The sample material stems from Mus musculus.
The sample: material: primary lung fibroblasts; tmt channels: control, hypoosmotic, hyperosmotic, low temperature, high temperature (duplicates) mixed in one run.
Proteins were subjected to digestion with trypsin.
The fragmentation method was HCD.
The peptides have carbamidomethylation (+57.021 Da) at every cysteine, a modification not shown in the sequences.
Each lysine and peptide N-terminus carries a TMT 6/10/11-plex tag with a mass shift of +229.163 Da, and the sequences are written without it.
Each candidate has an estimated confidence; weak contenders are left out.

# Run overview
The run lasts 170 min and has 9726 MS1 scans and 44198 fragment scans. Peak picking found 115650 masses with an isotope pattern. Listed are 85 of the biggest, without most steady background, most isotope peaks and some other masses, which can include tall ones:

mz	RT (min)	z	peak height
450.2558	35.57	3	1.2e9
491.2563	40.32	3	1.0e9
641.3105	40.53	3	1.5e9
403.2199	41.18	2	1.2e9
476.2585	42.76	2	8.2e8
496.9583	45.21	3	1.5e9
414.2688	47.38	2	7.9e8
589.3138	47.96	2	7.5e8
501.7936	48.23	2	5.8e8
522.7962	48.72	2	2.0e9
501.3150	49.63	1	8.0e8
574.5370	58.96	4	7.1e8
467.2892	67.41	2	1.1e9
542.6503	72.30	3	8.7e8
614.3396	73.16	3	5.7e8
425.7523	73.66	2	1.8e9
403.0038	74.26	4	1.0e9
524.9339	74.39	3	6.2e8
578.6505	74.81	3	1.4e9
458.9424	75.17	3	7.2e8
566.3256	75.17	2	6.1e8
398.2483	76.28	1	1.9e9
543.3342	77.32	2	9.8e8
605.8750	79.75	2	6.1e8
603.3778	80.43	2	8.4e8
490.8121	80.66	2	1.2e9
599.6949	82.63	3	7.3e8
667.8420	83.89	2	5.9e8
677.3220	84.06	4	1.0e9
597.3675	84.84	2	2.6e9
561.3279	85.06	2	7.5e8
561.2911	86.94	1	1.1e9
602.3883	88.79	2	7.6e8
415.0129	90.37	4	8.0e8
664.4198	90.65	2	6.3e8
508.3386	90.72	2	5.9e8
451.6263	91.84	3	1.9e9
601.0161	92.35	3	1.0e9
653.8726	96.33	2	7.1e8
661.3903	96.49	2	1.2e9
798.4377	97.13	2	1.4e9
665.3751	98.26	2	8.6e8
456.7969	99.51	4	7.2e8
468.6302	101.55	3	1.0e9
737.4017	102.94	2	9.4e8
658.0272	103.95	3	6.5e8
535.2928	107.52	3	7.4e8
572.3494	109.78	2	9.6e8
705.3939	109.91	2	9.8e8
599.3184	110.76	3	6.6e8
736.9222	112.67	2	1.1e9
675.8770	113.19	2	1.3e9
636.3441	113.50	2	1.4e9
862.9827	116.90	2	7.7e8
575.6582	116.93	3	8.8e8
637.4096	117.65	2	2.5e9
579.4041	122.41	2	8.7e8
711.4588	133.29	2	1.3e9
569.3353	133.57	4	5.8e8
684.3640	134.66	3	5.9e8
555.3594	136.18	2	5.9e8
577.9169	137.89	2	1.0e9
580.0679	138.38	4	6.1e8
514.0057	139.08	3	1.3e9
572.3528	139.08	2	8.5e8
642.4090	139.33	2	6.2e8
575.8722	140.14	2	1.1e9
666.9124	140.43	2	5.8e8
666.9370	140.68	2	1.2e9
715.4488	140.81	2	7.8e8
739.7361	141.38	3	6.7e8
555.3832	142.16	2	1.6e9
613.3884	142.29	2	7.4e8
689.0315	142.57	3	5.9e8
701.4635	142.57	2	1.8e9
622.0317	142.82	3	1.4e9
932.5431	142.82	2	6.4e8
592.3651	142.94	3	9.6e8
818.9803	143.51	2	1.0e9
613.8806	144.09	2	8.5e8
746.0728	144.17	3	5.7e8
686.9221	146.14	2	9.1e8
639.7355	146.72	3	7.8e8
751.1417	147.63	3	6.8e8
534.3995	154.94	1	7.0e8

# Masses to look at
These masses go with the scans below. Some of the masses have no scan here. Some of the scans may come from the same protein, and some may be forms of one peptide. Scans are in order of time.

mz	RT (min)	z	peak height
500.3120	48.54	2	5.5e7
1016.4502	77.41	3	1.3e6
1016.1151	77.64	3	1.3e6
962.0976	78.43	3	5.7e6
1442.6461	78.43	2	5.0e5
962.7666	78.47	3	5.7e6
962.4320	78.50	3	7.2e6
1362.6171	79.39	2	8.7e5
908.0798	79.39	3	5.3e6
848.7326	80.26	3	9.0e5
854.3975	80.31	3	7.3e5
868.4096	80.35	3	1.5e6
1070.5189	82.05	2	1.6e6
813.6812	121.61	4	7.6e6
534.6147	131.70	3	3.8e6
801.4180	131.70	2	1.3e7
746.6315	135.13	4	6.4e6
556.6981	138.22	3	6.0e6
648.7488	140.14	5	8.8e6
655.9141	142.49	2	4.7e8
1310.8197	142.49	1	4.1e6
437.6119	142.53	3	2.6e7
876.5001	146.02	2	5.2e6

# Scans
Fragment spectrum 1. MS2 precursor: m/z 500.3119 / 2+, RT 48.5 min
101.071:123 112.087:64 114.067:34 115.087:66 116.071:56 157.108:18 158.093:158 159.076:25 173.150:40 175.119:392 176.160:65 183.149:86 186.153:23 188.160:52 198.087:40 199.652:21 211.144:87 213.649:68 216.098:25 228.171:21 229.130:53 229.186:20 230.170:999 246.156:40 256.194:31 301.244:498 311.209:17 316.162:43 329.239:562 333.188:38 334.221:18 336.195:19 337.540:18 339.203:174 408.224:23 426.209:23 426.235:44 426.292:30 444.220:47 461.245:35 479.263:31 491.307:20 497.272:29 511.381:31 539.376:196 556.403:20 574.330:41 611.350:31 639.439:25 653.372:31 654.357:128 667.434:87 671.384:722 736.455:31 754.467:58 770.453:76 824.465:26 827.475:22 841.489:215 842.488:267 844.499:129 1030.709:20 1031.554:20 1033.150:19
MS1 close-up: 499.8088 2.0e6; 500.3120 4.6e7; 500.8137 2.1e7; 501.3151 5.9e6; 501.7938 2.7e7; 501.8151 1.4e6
Ions assigned: 175.12 [y1 +R], 246.16 [y2 +A], 333.19 [y3 +S], 461.25 [y4 +Q], 574.33 [y5 +L], 671.38 [y6 +P], 336.20 [y6++], 329.24 [b1 +V], 426.29 [b2 +P], 539.38 [b3 +L], 667.43 [b4 +Q], 754.47 [b5 +S], 157.11 [y1-H2O], 158.09 [y1-NH3], 229.13 [y2-NH3], 316.16 [y3-NH3], 444.22 [y4-NH3], 653.37 [y6-H2O], 654.36 [y6-NH3], 736.46 [b5-H2O], 301.24 [a1], 511.38 [a3], 639.44 [a4], 491.31 [p-H2O++], 159.08 [int. SA], 183.15 [int. PL-CO], 198.09 [int. QS-H2O], 211.14 [int. PL], 216.10 [int. QS], 339.20 [int. PLQ], 426.24 [int. PLQS], 497.27 [int. PLQSA], 101.07 [imm Q], 112.09 [imm R-NH3], 230.17 [tag ion]
Proposed sequence: VPLQSAR [very high]
From: Prolyl 3-hydroxylase 1 (P3h1, Q3V1T4)

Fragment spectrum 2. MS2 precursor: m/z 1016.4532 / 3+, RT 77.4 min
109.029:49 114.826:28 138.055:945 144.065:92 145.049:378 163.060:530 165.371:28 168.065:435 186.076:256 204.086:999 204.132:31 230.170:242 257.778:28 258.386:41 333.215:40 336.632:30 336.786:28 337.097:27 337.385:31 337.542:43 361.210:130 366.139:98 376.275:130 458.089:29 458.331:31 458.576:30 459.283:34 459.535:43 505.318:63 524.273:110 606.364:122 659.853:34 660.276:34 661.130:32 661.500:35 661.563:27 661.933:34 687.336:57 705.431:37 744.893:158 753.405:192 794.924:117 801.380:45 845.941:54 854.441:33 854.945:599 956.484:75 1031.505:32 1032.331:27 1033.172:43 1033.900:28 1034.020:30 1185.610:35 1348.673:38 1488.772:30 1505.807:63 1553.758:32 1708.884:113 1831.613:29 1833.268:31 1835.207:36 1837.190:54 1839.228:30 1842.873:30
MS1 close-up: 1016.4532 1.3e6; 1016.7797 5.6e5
Ions assigned: 376.28 [y1 +K], 505.32 [y2 +E], 606.36 [y3 +T], 705.43 [y4 +V], 361.21 [b1 +M], 524.27 [b2 +Y], 687.34 [b3 +Y], 801.38 [b4 +N], 333.22 [a1], 138.06 [ox HexNAc fragment], 144.07 [ox HexNAc fragment], 168.07 [ox HexNAc-2H2O], 186.08 [ox HexNAc-H2O], 204.09 [ox HexNAc], 366.14 [ox HexHexNAc], 753.41 [Y0++], 854.95 [Y1++], 956.48 [Y2++], 1505.81 [Y0], 1708.88 [Y1], 230.17 [tag ion]
Proposed sequence: MYYN[Glycan:HexNAc2Hex7]VTEK with an M+1 precursor [high]
From: Prolyl 3-hydroxylase 1 (P3h1, Q3V1T4)

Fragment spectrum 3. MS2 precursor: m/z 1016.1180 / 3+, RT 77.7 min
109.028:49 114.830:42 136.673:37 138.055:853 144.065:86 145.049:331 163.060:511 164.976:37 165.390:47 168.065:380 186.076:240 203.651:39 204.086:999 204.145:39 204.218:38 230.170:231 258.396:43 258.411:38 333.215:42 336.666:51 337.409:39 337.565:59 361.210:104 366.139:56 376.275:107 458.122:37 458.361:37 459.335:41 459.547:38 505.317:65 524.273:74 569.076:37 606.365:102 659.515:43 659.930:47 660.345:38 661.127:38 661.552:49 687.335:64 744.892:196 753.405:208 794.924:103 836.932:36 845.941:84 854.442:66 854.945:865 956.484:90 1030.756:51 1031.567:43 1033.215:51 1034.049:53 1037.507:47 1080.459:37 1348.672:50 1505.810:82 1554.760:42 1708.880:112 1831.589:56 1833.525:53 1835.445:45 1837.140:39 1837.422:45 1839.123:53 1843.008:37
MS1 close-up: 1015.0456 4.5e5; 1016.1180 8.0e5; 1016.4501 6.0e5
Ions assigned: 376.28 [y1 +K], 505.32 [y2 +E], 606.37 [y3 +T], 361.21 [b1 +M], 524.27 [b2 +Y], 687.34 [b3 +Y], 333.22 [a1], 138.06 [ox HexNAc fragment], 144.07 [ox HexNAc fragment], 168.07 [ox HexNAc-2H2O], 186.08 [ox HexNAc-H2O], 204.09 [ox HexNAc], 366.14 [ox HexHexNAc], 753.41 [Y0++], 854.95 [Y1++], 956.48 [Y2++], 1037.51 [Y3++], 1505.81 [Y0], 1708.88 [Y1], 230.17 [tag ion]
Proposed sequence: MYYN[Glycan:HexNAc2Hex7]VTEK [high]
From: Prolyl 3-hydroxylase 1 (P3h1, Q3V1T4)

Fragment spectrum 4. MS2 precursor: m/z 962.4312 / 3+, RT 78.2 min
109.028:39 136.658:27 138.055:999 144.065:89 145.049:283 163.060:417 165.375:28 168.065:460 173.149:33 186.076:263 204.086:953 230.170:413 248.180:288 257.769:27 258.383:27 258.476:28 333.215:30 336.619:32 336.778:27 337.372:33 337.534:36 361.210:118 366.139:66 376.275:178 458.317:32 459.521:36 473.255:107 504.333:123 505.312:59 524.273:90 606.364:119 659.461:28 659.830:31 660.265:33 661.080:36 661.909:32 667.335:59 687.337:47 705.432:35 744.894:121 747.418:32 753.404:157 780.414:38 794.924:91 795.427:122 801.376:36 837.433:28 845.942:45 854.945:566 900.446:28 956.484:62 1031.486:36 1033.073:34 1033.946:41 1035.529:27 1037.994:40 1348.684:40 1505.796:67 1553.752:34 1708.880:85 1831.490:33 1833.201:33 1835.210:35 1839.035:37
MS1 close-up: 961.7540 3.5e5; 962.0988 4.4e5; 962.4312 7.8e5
Ions assigned: 376.28 [y1 +K], 505.31 [y2 +E], 606.36 [y3 +T], 705.43 [y4 +V], 361.21 [b1 +M], 524.27 [b2 +Y], 687.34 [b3 +Y], 801.38 [b4 +N], 900.45 [b5 +V], 333.22 [a1], 138.06 [ox HexNAc fragment], 144.07 [ox HexNAc fragment], 168.07 [ox HexNAc-2H2O], 186.08 [ox HexNAc-H2O], 204.09 [ox HexNAc], 366.14 [ox HexHexNAc], 753.40 [Y0++], 854.95 [Y1++], 956.48 [Y2++], 1505.80 [Y0], 1708.88 [Y1], 230.17 [tag ion]
Proposed sequence: MYYN[Glycan:HexNAc2Hex6]VTEK with an M+1 precursor [high]
From: Prolyl 3-hydroxylase 1 (P3h1, Q3V1T4)

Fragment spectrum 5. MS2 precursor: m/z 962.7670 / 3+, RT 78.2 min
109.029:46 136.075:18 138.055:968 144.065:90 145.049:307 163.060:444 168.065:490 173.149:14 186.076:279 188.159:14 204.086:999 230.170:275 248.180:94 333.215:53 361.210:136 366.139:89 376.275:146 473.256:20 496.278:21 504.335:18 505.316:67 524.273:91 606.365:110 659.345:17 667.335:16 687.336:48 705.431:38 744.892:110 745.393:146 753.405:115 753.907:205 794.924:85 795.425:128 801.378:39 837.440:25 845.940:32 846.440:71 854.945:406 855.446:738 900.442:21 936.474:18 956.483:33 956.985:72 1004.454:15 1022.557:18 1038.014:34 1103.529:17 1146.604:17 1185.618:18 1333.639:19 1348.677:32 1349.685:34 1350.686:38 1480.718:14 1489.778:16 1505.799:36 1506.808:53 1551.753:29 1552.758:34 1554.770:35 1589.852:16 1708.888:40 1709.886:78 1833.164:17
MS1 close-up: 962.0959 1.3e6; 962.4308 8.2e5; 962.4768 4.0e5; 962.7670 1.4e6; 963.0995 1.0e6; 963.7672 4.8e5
Ions assigned: 376.28 [y1 +K], 505.32 [y2 +E], 606.37 [y3 +T], 705.43 [y4 +V], 361.21 [b1 +M], 524.27 [b2 +Y], 687.34 [b3 +Y], 801.38 [b4 +N], 900.44 [b5 +V], 333.22 [a1], 496.28 [a2], 659.35 [a3], 138.06 [ox HexNAc fragment], 144.07 [ox HexNAc fragment], 168.07 [ox HexNAc-2H2O], 186.08 [ox HexNAc-H2O], 204.09 [ox HexNAc], 366.14 [ox HexHexNAc], 753.41 [Y0++], 854.95 [Y1++], 956.48 [Y2++], 1505.80 [Y0], 1708.89 [Y1], 136.08 [imm Y], 230.17 [tag ion], 753.91 [Y0++ 13C], 855.45 [Y1++ 13C], 956.99 [Y2++ 13C], 1506.81 [Y0 13C], 1709.89 [Y1 13C]
Proposed sequence: MYYN[Glycan:HexNAc2Hex6]VTEK with an M+2 precursor [high]
From: Prolyl 3-hydroxylase 1 (P3h1, Q3V1T4)

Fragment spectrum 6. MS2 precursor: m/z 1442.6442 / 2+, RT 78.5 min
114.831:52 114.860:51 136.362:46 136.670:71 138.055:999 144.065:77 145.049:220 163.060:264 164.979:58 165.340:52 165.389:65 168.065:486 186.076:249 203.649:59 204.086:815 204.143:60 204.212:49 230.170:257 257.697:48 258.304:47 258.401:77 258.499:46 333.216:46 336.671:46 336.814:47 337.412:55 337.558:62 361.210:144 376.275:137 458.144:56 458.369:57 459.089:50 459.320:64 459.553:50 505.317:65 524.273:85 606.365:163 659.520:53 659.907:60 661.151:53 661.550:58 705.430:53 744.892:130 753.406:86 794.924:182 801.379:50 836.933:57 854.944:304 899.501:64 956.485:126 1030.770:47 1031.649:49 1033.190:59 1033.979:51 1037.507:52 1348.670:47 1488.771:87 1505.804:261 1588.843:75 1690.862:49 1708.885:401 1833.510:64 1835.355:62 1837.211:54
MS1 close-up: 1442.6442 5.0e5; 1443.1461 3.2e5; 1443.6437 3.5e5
Ions assigned: 376.28 [y1 +K], 505.32 [y2 +E], 606.37 [y3 +T], 705.43 [y4 +V], 361.21 [b1 +M], 524.27 [b2 +Y], 801.38 [b4 +YN], 333.22 [a1], 138.06 [ox HexNAc fragment], 144.07 [ox HexNAc fragment], 168.07 [ox HexNAc-2H2O], 186.08 [ox HexNAc-H2O], 204.09 [ox HexNAc], 753.41 [Y0++], 854.94 [Y1++], 956.49 [Y2++], 1037.51 [Y3++], 1505.80 [Y0], 1708.89 [Y1], 230.17 [tag ion]
Proposed sequence: MYYN[Glycan:HexNAc2Hex6]VTEK [high]
From: Prolyl 3-hydroxylase 1 (P3h1, Q3V1T4)

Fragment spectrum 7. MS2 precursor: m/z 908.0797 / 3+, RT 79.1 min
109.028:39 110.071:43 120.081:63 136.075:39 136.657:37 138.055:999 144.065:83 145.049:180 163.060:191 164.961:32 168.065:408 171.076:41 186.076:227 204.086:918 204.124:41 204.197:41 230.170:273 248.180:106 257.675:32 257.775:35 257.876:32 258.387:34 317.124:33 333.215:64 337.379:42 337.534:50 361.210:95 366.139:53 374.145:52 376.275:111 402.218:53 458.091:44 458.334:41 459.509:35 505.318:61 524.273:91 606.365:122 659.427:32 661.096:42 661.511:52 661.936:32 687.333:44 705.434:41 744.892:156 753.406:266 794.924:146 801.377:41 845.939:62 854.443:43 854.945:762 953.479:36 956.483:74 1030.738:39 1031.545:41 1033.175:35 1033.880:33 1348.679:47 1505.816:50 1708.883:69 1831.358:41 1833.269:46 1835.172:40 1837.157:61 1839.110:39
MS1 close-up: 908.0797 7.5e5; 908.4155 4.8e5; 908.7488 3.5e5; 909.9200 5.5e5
Ions assigned: 376.28 [y1 +K], 505.32 [y2 +E], 606.37 [y3 +T], 705.43 [y4 +V], 361.21 [b1 +M], 524.27 [b2 +Y], 687.33 [b3 +Y], 801.38 [b4 +N], 333.22 [a1], 138.06 [ox HexNAc fragment], 144.07 [ox HexNAc fragment], 168.07 [ox HexNAc-2H2O], 186.08 [ox HexNAc-H2O], 204.09 [ox HexNAc], 366.14 [ox HexHexNAc], 753.41 [Y0++], 854.95 [Y1++], 956.48 [Y2++], 1505.82 [Y0], 1708.88 [Y1], 136.08 [imm Y], 230.17 [tag ion]
Proposed sequence: MYYN[Glycan:HexNAc2Hex5]VTEK [high]
From: Prolyl 3-hydroxylase 1 (P3h1, Q3V1T4)

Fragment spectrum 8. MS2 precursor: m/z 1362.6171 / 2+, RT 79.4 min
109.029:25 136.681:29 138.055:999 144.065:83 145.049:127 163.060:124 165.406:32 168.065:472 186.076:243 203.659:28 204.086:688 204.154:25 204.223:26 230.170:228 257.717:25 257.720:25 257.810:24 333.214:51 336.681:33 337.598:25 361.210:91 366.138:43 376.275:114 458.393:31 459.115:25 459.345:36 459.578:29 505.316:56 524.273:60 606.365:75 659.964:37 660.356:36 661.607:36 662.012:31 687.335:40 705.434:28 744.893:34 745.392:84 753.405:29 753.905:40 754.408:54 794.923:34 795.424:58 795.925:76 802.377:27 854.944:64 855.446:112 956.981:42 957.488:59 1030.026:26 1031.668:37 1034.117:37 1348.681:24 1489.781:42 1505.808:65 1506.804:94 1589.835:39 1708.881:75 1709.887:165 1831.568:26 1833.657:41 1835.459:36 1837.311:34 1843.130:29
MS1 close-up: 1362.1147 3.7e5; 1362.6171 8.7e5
Ions assigned: 376.28 [y1 +K], 505.32 [y2 +E], 606.37 [y3 +T], 705.43 [y4 +V], 361.21 [b1 +M], 524.27 [b2 +Y], 687.34 [b3 +Y], 333.21 [a1], 138.06 [ox HexNAc fragment], 144.07 [ox HexNAc fragment], 168.07 [ox HexNAc-2H2O], 186.08 [ox HexNAc-H2O], 204.09 [ox HexNAc], 366.14 [ox HexHexNAc], 753.41 [Y0++], 854.94 [Y1++], 1505.81 [Y0], 1708.88 [Y1], 230.17 [tag ion], 753.91 [Y0++ 13C], 754.41 [Y0++ 13C2], 855.45 [Y1++ 13C], 1506.80 [Y0 13C], 1709.89 [Y1 13C]
Proposed sequence: MYYN[Glycan:HexNAc2Hex5]VTEK with an M+2 precursor [high]
From: Prolyl 3-hydroxylase 1 (P3h1, Q3V1T4)

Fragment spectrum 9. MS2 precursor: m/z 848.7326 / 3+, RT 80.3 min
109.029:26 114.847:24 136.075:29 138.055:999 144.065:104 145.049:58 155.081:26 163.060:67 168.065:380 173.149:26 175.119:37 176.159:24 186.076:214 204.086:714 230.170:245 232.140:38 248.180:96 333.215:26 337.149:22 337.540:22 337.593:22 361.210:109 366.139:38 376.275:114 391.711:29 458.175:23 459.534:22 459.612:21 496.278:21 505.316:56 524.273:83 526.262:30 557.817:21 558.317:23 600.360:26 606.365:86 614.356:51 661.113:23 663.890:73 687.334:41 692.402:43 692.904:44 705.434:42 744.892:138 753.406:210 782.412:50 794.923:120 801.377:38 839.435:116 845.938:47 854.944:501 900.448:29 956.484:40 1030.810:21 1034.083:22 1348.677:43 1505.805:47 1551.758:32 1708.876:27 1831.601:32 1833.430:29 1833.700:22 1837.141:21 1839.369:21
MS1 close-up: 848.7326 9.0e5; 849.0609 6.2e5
Ions assigned: 376.28 [y1 +K], 505.32 [y2 +E], 606.37 [y3 +T], 705.43 [y4 +V], 361.21 [b1 +M], 524.27 [b2 +Y], 687.33 [b3 +Y], 801.38 [b4 +N], 900.45 [b5 +V], 333.22 [a1], 496.28 [a2], 138.06 [ox HexNAc fragment], 144.07 [ox HexNAc fragment], 168.07 [ox HexNAc-2H2O], 186.08 [ox HexNAc-H2O], 204.09 [ox HexNAc], 366.14 [ox HexHexNAc], 753.41 [Y0++], 854.94 [Y1++], 956.48 [Y2++], 1505.81 [Y0], 1708.88 [Y1], 136.08 [imm Y], 230.17 [tag ion]
Proposed sequence: MYYNVTEK plus an N-glycan near 1038 Da; its composition is open [high]
From: Prolyl 3-hydroxylase 1 (P3h1, Q3V1T4)

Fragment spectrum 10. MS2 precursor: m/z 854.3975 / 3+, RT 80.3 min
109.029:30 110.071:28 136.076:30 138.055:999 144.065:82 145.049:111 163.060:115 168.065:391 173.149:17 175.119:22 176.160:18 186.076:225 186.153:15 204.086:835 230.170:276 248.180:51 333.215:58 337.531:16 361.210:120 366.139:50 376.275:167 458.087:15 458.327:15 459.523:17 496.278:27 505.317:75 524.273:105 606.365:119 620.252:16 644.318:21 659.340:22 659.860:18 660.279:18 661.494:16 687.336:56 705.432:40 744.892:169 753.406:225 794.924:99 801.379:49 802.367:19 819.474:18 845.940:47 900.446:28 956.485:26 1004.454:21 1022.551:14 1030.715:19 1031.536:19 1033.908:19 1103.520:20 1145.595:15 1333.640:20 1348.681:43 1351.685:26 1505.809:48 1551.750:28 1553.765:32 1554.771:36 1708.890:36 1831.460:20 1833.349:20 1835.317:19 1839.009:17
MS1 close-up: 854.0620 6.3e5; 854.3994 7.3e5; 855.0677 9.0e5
Ions assigned: 376.28 [y1 +K], 505.32 [y2 +E], 606.37 [y3 +T], 705.43 [y4 +V], 819.47 [y5 +N], 1145.60 [y7 +YY], 361.21 [b1 +M], 524.27 [b2 +Y], 687.34 [b3 +Y], 801.38 [b4 +N], 900.45 [b5 +V], 333.22 [a1], 496.28 [a2], 659.34 [a3], 138.06 [ox HexNAc fragment], 144.07 [ox HexNAc fragment], 168.07 [ox HexNAc-2H2O], 186.08 [ox HexNAc-H2O], 204.09 [ox HexNAc], 366.14 [ox HexHexNAc], 753.41 [Y0++], 956.49 [Y2++], 1505.81 [Y0], 1708.89 [Y1], 136.08 [imm Y], 230.17 [tag ion]
Proposed sequence: MYYN[Glycan:HexNAc2Hex4]VTEK with an M+1 precursor [high]
From: Prolyl 3-hydroxylase 1 (P3h1, Q3V1T4)

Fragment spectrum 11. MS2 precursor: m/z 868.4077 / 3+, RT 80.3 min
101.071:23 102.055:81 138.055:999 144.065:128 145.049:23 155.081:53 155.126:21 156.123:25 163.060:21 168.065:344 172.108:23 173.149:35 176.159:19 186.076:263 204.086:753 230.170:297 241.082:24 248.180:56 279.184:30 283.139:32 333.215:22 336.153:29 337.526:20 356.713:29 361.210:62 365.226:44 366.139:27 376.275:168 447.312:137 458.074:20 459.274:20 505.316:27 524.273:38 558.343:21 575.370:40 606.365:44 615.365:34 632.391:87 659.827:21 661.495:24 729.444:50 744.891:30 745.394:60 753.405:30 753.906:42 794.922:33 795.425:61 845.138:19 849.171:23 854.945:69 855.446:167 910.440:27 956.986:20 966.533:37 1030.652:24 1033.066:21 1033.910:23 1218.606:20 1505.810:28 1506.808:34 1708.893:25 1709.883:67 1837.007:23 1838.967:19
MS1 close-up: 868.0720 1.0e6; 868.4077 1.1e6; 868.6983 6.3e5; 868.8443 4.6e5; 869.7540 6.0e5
Ions assigned: 376.28 [y1 +K], 505.32 [y2 +E], 606.37 [y3 +T], 361.21 [b1 +M], 524.27 [b2 +Y], 333.22 [a1], 138.06 [ox HexNAc fragment], 144.07 [ox HexNAc fragment], 168.07 [ox HexNAc-2H2O], 186.08 [ox HexNAc-H2O], 204.09 [ox HexNAc], 366.14 [ox HexHexNAc], 753.41 [Y0++], 854.95 [Y1++], 1505.81 [Y0], 1708.89 [Y1], 102.06 [imm E], 230.17 [tag ion], 753.91 [Y0++ 13C], 855.45 [Y1++ 13C], 1506.81 [Y0 13C], 1709.88 [Y1 13C]
Proposed sequence: MYYN[Glycan:HexNAc3Hex3]VTEK with an M+2 precursor [high]
From: Prolyl 3-hydroxylase 1 (P3h1, Q3V1T4)

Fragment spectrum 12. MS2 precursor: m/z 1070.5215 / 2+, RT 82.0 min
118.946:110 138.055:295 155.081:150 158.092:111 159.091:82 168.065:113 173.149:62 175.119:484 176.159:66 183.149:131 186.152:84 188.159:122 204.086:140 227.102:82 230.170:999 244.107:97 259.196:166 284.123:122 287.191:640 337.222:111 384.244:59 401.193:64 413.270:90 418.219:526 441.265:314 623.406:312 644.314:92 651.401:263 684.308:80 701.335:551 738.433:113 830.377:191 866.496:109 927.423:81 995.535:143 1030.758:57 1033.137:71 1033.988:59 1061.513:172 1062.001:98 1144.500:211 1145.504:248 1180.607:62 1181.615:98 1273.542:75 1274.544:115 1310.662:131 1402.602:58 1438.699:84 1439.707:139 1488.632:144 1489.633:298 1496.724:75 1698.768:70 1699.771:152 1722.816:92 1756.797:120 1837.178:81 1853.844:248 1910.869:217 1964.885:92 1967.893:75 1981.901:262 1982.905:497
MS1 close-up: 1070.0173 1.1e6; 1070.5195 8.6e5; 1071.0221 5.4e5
Ions assigned: nothing assigned
Proposed sequence: not identified

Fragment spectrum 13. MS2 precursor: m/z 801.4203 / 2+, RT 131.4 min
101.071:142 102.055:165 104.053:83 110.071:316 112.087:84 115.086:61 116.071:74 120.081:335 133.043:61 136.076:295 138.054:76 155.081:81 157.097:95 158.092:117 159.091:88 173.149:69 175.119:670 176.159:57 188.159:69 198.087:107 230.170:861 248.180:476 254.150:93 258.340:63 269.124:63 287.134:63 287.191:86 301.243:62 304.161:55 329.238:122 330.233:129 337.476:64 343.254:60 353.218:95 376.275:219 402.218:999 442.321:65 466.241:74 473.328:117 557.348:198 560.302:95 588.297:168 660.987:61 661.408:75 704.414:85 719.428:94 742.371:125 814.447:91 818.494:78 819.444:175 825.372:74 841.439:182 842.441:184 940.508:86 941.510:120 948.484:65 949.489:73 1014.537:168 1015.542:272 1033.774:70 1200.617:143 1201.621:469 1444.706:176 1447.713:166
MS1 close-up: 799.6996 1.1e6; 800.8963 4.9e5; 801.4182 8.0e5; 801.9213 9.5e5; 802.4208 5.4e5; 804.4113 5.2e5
Ions assigned: 175.12 [y1 +R], 304.16 [y2 +E], 1014.54 [y9], 1200.62 [y10 +W], 287.19 [b1 +G], 402.22 [b2 +D], 588.30 [b3 +W], 742.37 [b5 +PG], 841.44 [b6 +V], 940.51 [b7 +V], 158.09 [y1-NH3], 287.13 [y2-NH3], 560.30 [a3], 254.15 [int. PGV], 353.22 [int. PGVV], 102.06 [imm E], 104.05 [imm M], 112.09 [imm R-NH3], 159.09 [imm W], 230.17 [tag ion], 842.44 [b6 13C]
Proposed sequence: GDWPGVVLNMER [very high]
From: Prolyl 3-hydroxylase 1 (P3h1, Q3V1T4)

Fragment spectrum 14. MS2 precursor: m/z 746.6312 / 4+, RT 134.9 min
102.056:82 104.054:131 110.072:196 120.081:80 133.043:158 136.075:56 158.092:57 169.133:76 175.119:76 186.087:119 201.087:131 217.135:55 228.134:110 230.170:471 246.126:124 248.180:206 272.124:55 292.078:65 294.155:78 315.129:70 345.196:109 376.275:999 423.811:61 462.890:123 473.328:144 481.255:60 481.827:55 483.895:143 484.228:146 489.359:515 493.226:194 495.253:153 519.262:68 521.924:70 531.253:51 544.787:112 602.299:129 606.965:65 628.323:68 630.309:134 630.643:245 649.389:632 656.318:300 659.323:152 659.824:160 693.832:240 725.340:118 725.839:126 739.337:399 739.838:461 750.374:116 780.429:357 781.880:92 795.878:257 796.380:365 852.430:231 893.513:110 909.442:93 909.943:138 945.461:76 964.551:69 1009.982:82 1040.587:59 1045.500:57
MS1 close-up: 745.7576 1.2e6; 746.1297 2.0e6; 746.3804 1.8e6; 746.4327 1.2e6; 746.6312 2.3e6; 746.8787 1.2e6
Ions assigned: 376.28 [y1 +K], 489.36 [y2 +I], 649.39 [y3 +C], 780.43 [y4 +M], 893.51 [y5 +L], 964.55 [y6 +A], 345.20 [b1 +D], 519.26 [b3 +SS], 656.32 [b4 +H], 495.25 [b7++ +PVH], 544.79 [b8++ +V], 602.30 [b9++ +D], 659.32 [b10++ +N], 739.34 [b11++ +C], 493.23 [b11+++], 795.88 [b12++ +I], 909.44 [b14++ +LN], 630.31 [b15+++ +A], 628.32 [a4], 158.09 [int. NA-CO], 186.09 [int. NA], 201.09 [int. AE], 228.13 [int. LN], 272.12 [int. AEA], 292.08 [int. MC], 315.13 [int. NAE], 102.06 [imm E], 104.05 [imm M], 110.07 [imm H], 133.04 [imm C(cam)], 230.17 [tag ion], 630.64 [b15+++ 13C], 659.82 [b10++ 13C], 739.84 [b11++ 13C], 796.38 [b12++ 13C], 909.94 [b14++ 13C]
Proposed sequence: DSSHPVHVDNCILNAEALMCIK with an M+2 precursor [moderate]; DSSHPVHVDNCILN[Deamidated]AEALMCIK with an M+1 precursor [very low]
A deamidated peptide is hard to tell from a heavier isotope of the unmodified one.
From: Prolyl 3-hydroxylase 1 (P3h1, Q3V1T4)

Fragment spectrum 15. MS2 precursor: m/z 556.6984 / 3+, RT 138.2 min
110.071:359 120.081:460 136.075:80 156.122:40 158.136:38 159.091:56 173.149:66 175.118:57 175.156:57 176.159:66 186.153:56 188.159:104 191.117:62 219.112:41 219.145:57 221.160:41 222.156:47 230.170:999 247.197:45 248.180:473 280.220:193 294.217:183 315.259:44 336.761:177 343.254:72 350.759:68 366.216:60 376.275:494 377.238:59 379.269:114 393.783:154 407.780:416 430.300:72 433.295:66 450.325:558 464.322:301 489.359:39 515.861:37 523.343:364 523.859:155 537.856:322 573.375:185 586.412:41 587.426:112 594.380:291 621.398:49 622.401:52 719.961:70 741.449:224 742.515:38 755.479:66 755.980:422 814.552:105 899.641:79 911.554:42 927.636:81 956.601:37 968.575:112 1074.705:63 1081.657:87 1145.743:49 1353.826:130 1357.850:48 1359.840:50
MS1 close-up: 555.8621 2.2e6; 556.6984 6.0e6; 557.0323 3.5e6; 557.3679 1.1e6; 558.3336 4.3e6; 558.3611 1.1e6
Ions assigned: 376.28 [y1 +K], 523.34 [y2 +F], 594.38 [y3 +A], 741.45 [y4 +F], 911.55 [y6 +GI], 968.58 [y7 +G], 1081.66 [y8 +I], 587.43 [b1 +K], 294.22 [b1++], 350.76 [b2++ +I], 379.27 [b3++ +G], 814.55 [b4 +G], 407.78 [b4++], 927.64 [b5 +I], 464.32 [b5++], 1074.71 [b6 +F], 537.86 [b6++], 1145.74 [b7 +A], 573.38 [b7++], 899.64 [a5], 191.12 [int. FA-CO], 219.11 [int. FA], 120.08 [imm F], 230.17 [tag ion]
Proposed sequence: KIGGIFAFK [very high]
From: Sterol carrier protein 2 (Scp2, P32020)

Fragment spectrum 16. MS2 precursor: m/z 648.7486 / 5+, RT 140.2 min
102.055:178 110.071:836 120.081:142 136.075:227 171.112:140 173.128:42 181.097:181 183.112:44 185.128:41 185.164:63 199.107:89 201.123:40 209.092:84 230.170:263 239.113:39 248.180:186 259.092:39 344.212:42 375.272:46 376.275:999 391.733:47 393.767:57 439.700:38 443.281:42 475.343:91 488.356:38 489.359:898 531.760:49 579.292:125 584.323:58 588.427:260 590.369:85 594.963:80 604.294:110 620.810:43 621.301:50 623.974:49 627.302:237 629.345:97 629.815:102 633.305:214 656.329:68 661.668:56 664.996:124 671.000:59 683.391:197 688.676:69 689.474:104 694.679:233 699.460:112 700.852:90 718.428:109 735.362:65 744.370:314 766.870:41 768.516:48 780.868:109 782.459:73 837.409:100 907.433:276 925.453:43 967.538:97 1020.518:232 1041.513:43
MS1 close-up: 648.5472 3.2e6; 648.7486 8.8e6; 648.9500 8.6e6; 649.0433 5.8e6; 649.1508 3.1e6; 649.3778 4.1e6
Ions assigned: 376.28 [y1 +K], 489.36 [y2 +I], 588.43 [y3 +V], 689.47 [y4 +T], 393.77 [y5++ +P], 344.21 [b1 +N], 443.28 [b2 +V], 629.35 [b4 +AD], 744.37 [b5 +D], 907.43 [b6 +Y], 1020.52 [b7 +I], 579.29 [b8++ +H], 629.82 [b9++ +T], 700.85 [b11++ +AA], 780.87 [b12++ +C], 837.41 [b13++ +L], 604.29 [b14+++ +H], 633.31 [b15+++ +S], 671.00 [b16+++ +L], 1041.51 [b17++ +A], 694.68 [b17+++], 768.52 [y5-H2O], 620.81 [b9-H2O++], 621.30 [b9-NH3++], 656.33 [b10-H2O++], 171.11 [int. VA], 173.13 [int. SL-CO], 181.10 [int. PT-H2O], 183.11 [int. SL-H2O], 185.13 [int. LA], 199.11 [int. PT], 201.12 [int. SL], 239.11 [int. HT], 259.09 [int. EE], 102.06 [imm E], 110.07 [imm H], 136.08 [imm Y], 230.17 [tag ion]
Proposed sequence: NVADDYIHTAACLHSLALEEPTVIK with an M+1 precursor [very high]
From: Sorting nexin-5 (Snx5, Q9D8U8)

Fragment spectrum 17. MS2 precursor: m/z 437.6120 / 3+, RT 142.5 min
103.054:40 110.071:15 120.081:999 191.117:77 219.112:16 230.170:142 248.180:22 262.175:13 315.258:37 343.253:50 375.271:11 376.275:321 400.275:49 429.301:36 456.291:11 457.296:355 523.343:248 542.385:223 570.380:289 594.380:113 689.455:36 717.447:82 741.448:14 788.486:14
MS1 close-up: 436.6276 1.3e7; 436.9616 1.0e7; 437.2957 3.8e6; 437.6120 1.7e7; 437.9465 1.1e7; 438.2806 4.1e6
Relative to scan 15, the neutral mass is about 357.26 Da lighter. The peaks in common include that scan's y1, y2, y3 and y4. Moved by the same mass: scan 15's b4 to 457.30 (b3 here), b5 to 570.38 (b4 here), b6 to 717.45 (b5 here), b7 to 788.49 (b6 here).
Ions assigned: 376.28 [y1 +K], 523.34 [y2 +F], 262.18 [y2++], 594.38 [y3 +A], 741.45 [y4 +F], 343.25 [b1 +I], 400.28 [b2 +G], 457.30 [b3 +G], 570.38 [b4 +I], 717.45 [b5 +F], 788.49 [b6 +A], 315.26 [a1], 429.30 [a3], 542.39 [a4], 689.46 [a5], 191.12 [int. FA-CO], 219.11 [int. FA], 120.08 [imm F], 230.17 [tag ion]
Proposed sequence: IGGIFAFK [very high]
From: Sterol carrier protein 2 (Scp2, P32020)

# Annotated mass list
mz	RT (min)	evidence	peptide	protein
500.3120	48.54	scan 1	VPLQSAR	P3h1
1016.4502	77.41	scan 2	MYYN[Glycan:HexNAc2Hex7]VTEK with an M+1 precursor	P3h1
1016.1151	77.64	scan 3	MYYN[Glycan:HexNAc2Hex7]VTEK	P3h1
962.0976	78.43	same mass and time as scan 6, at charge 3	MYYN[Glycan:HexNAc2Hex6]VTEK	P3h1
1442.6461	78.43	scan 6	MYYN[Glycan:HexNAc2Hex6]VTEK	P3h1
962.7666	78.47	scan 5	MYYN[Glycan:HexNAc2Hex6]VTEK with an M+2 precursor	P3h1
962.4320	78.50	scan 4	MYYN[Glycan:HexNAc2Hex6]VTEK with an M+1 precursor	P3h1
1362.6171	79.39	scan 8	MYYN[Glycan:HexNAc2Hex5]VTEK with an M+2 precursor	P3h1
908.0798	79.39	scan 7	MYYN[Glycan:HexNAc2Hex5]VTEK	P3h1
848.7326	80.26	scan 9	MYYNVTEK plus an N-glycan near 1038 Da; its composition is open	P3h1
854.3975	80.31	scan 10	MYYN[Glycan:HexNAc2Hex4]VTEK with an M+1 precursor	P3h1
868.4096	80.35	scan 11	MYYN[Glycan:HexNAc3Hex3]VTEK with an M+2 precursor	P3h1
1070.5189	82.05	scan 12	unknown	-
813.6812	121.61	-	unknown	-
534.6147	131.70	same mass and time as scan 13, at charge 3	GDWPGVVLNMER	P3h1
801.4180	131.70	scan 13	GDWPGVVLNMER	P3h1
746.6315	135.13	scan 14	DSSHPVHVDNCILNAEALMCIK with an M+2 precursor (uncertain)	P3h1
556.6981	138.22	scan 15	KIGGIFAFK	Scp2
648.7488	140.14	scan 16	NVADDYIHTAACLHSLALEEPTVIK with an M+1 precursor	Snx5
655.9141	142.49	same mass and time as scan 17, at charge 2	IGGIFAFK	Scp2
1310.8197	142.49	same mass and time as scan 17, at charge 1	IGGIFAFK	Scp2
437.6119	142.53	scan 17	IGGIFAFK	Scp2
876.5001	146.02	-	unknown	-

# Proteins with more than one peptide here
- Scans 1, 2, 3, 4, 5, 6, 7, 8, 9, 10, 11, 13 and 14: 4 peptides of Prolyl 3-hydroxylase 1 (P3h1, Q3V1T4). These scans cover residues 50-61, 533-547 and 584-605 of its 739 residues.
- Scans 15 and 17: 2 peptides of Sterol carrier protein 2 (Scp2, P32020). These scans cover residues 454-462 of its 547 residues.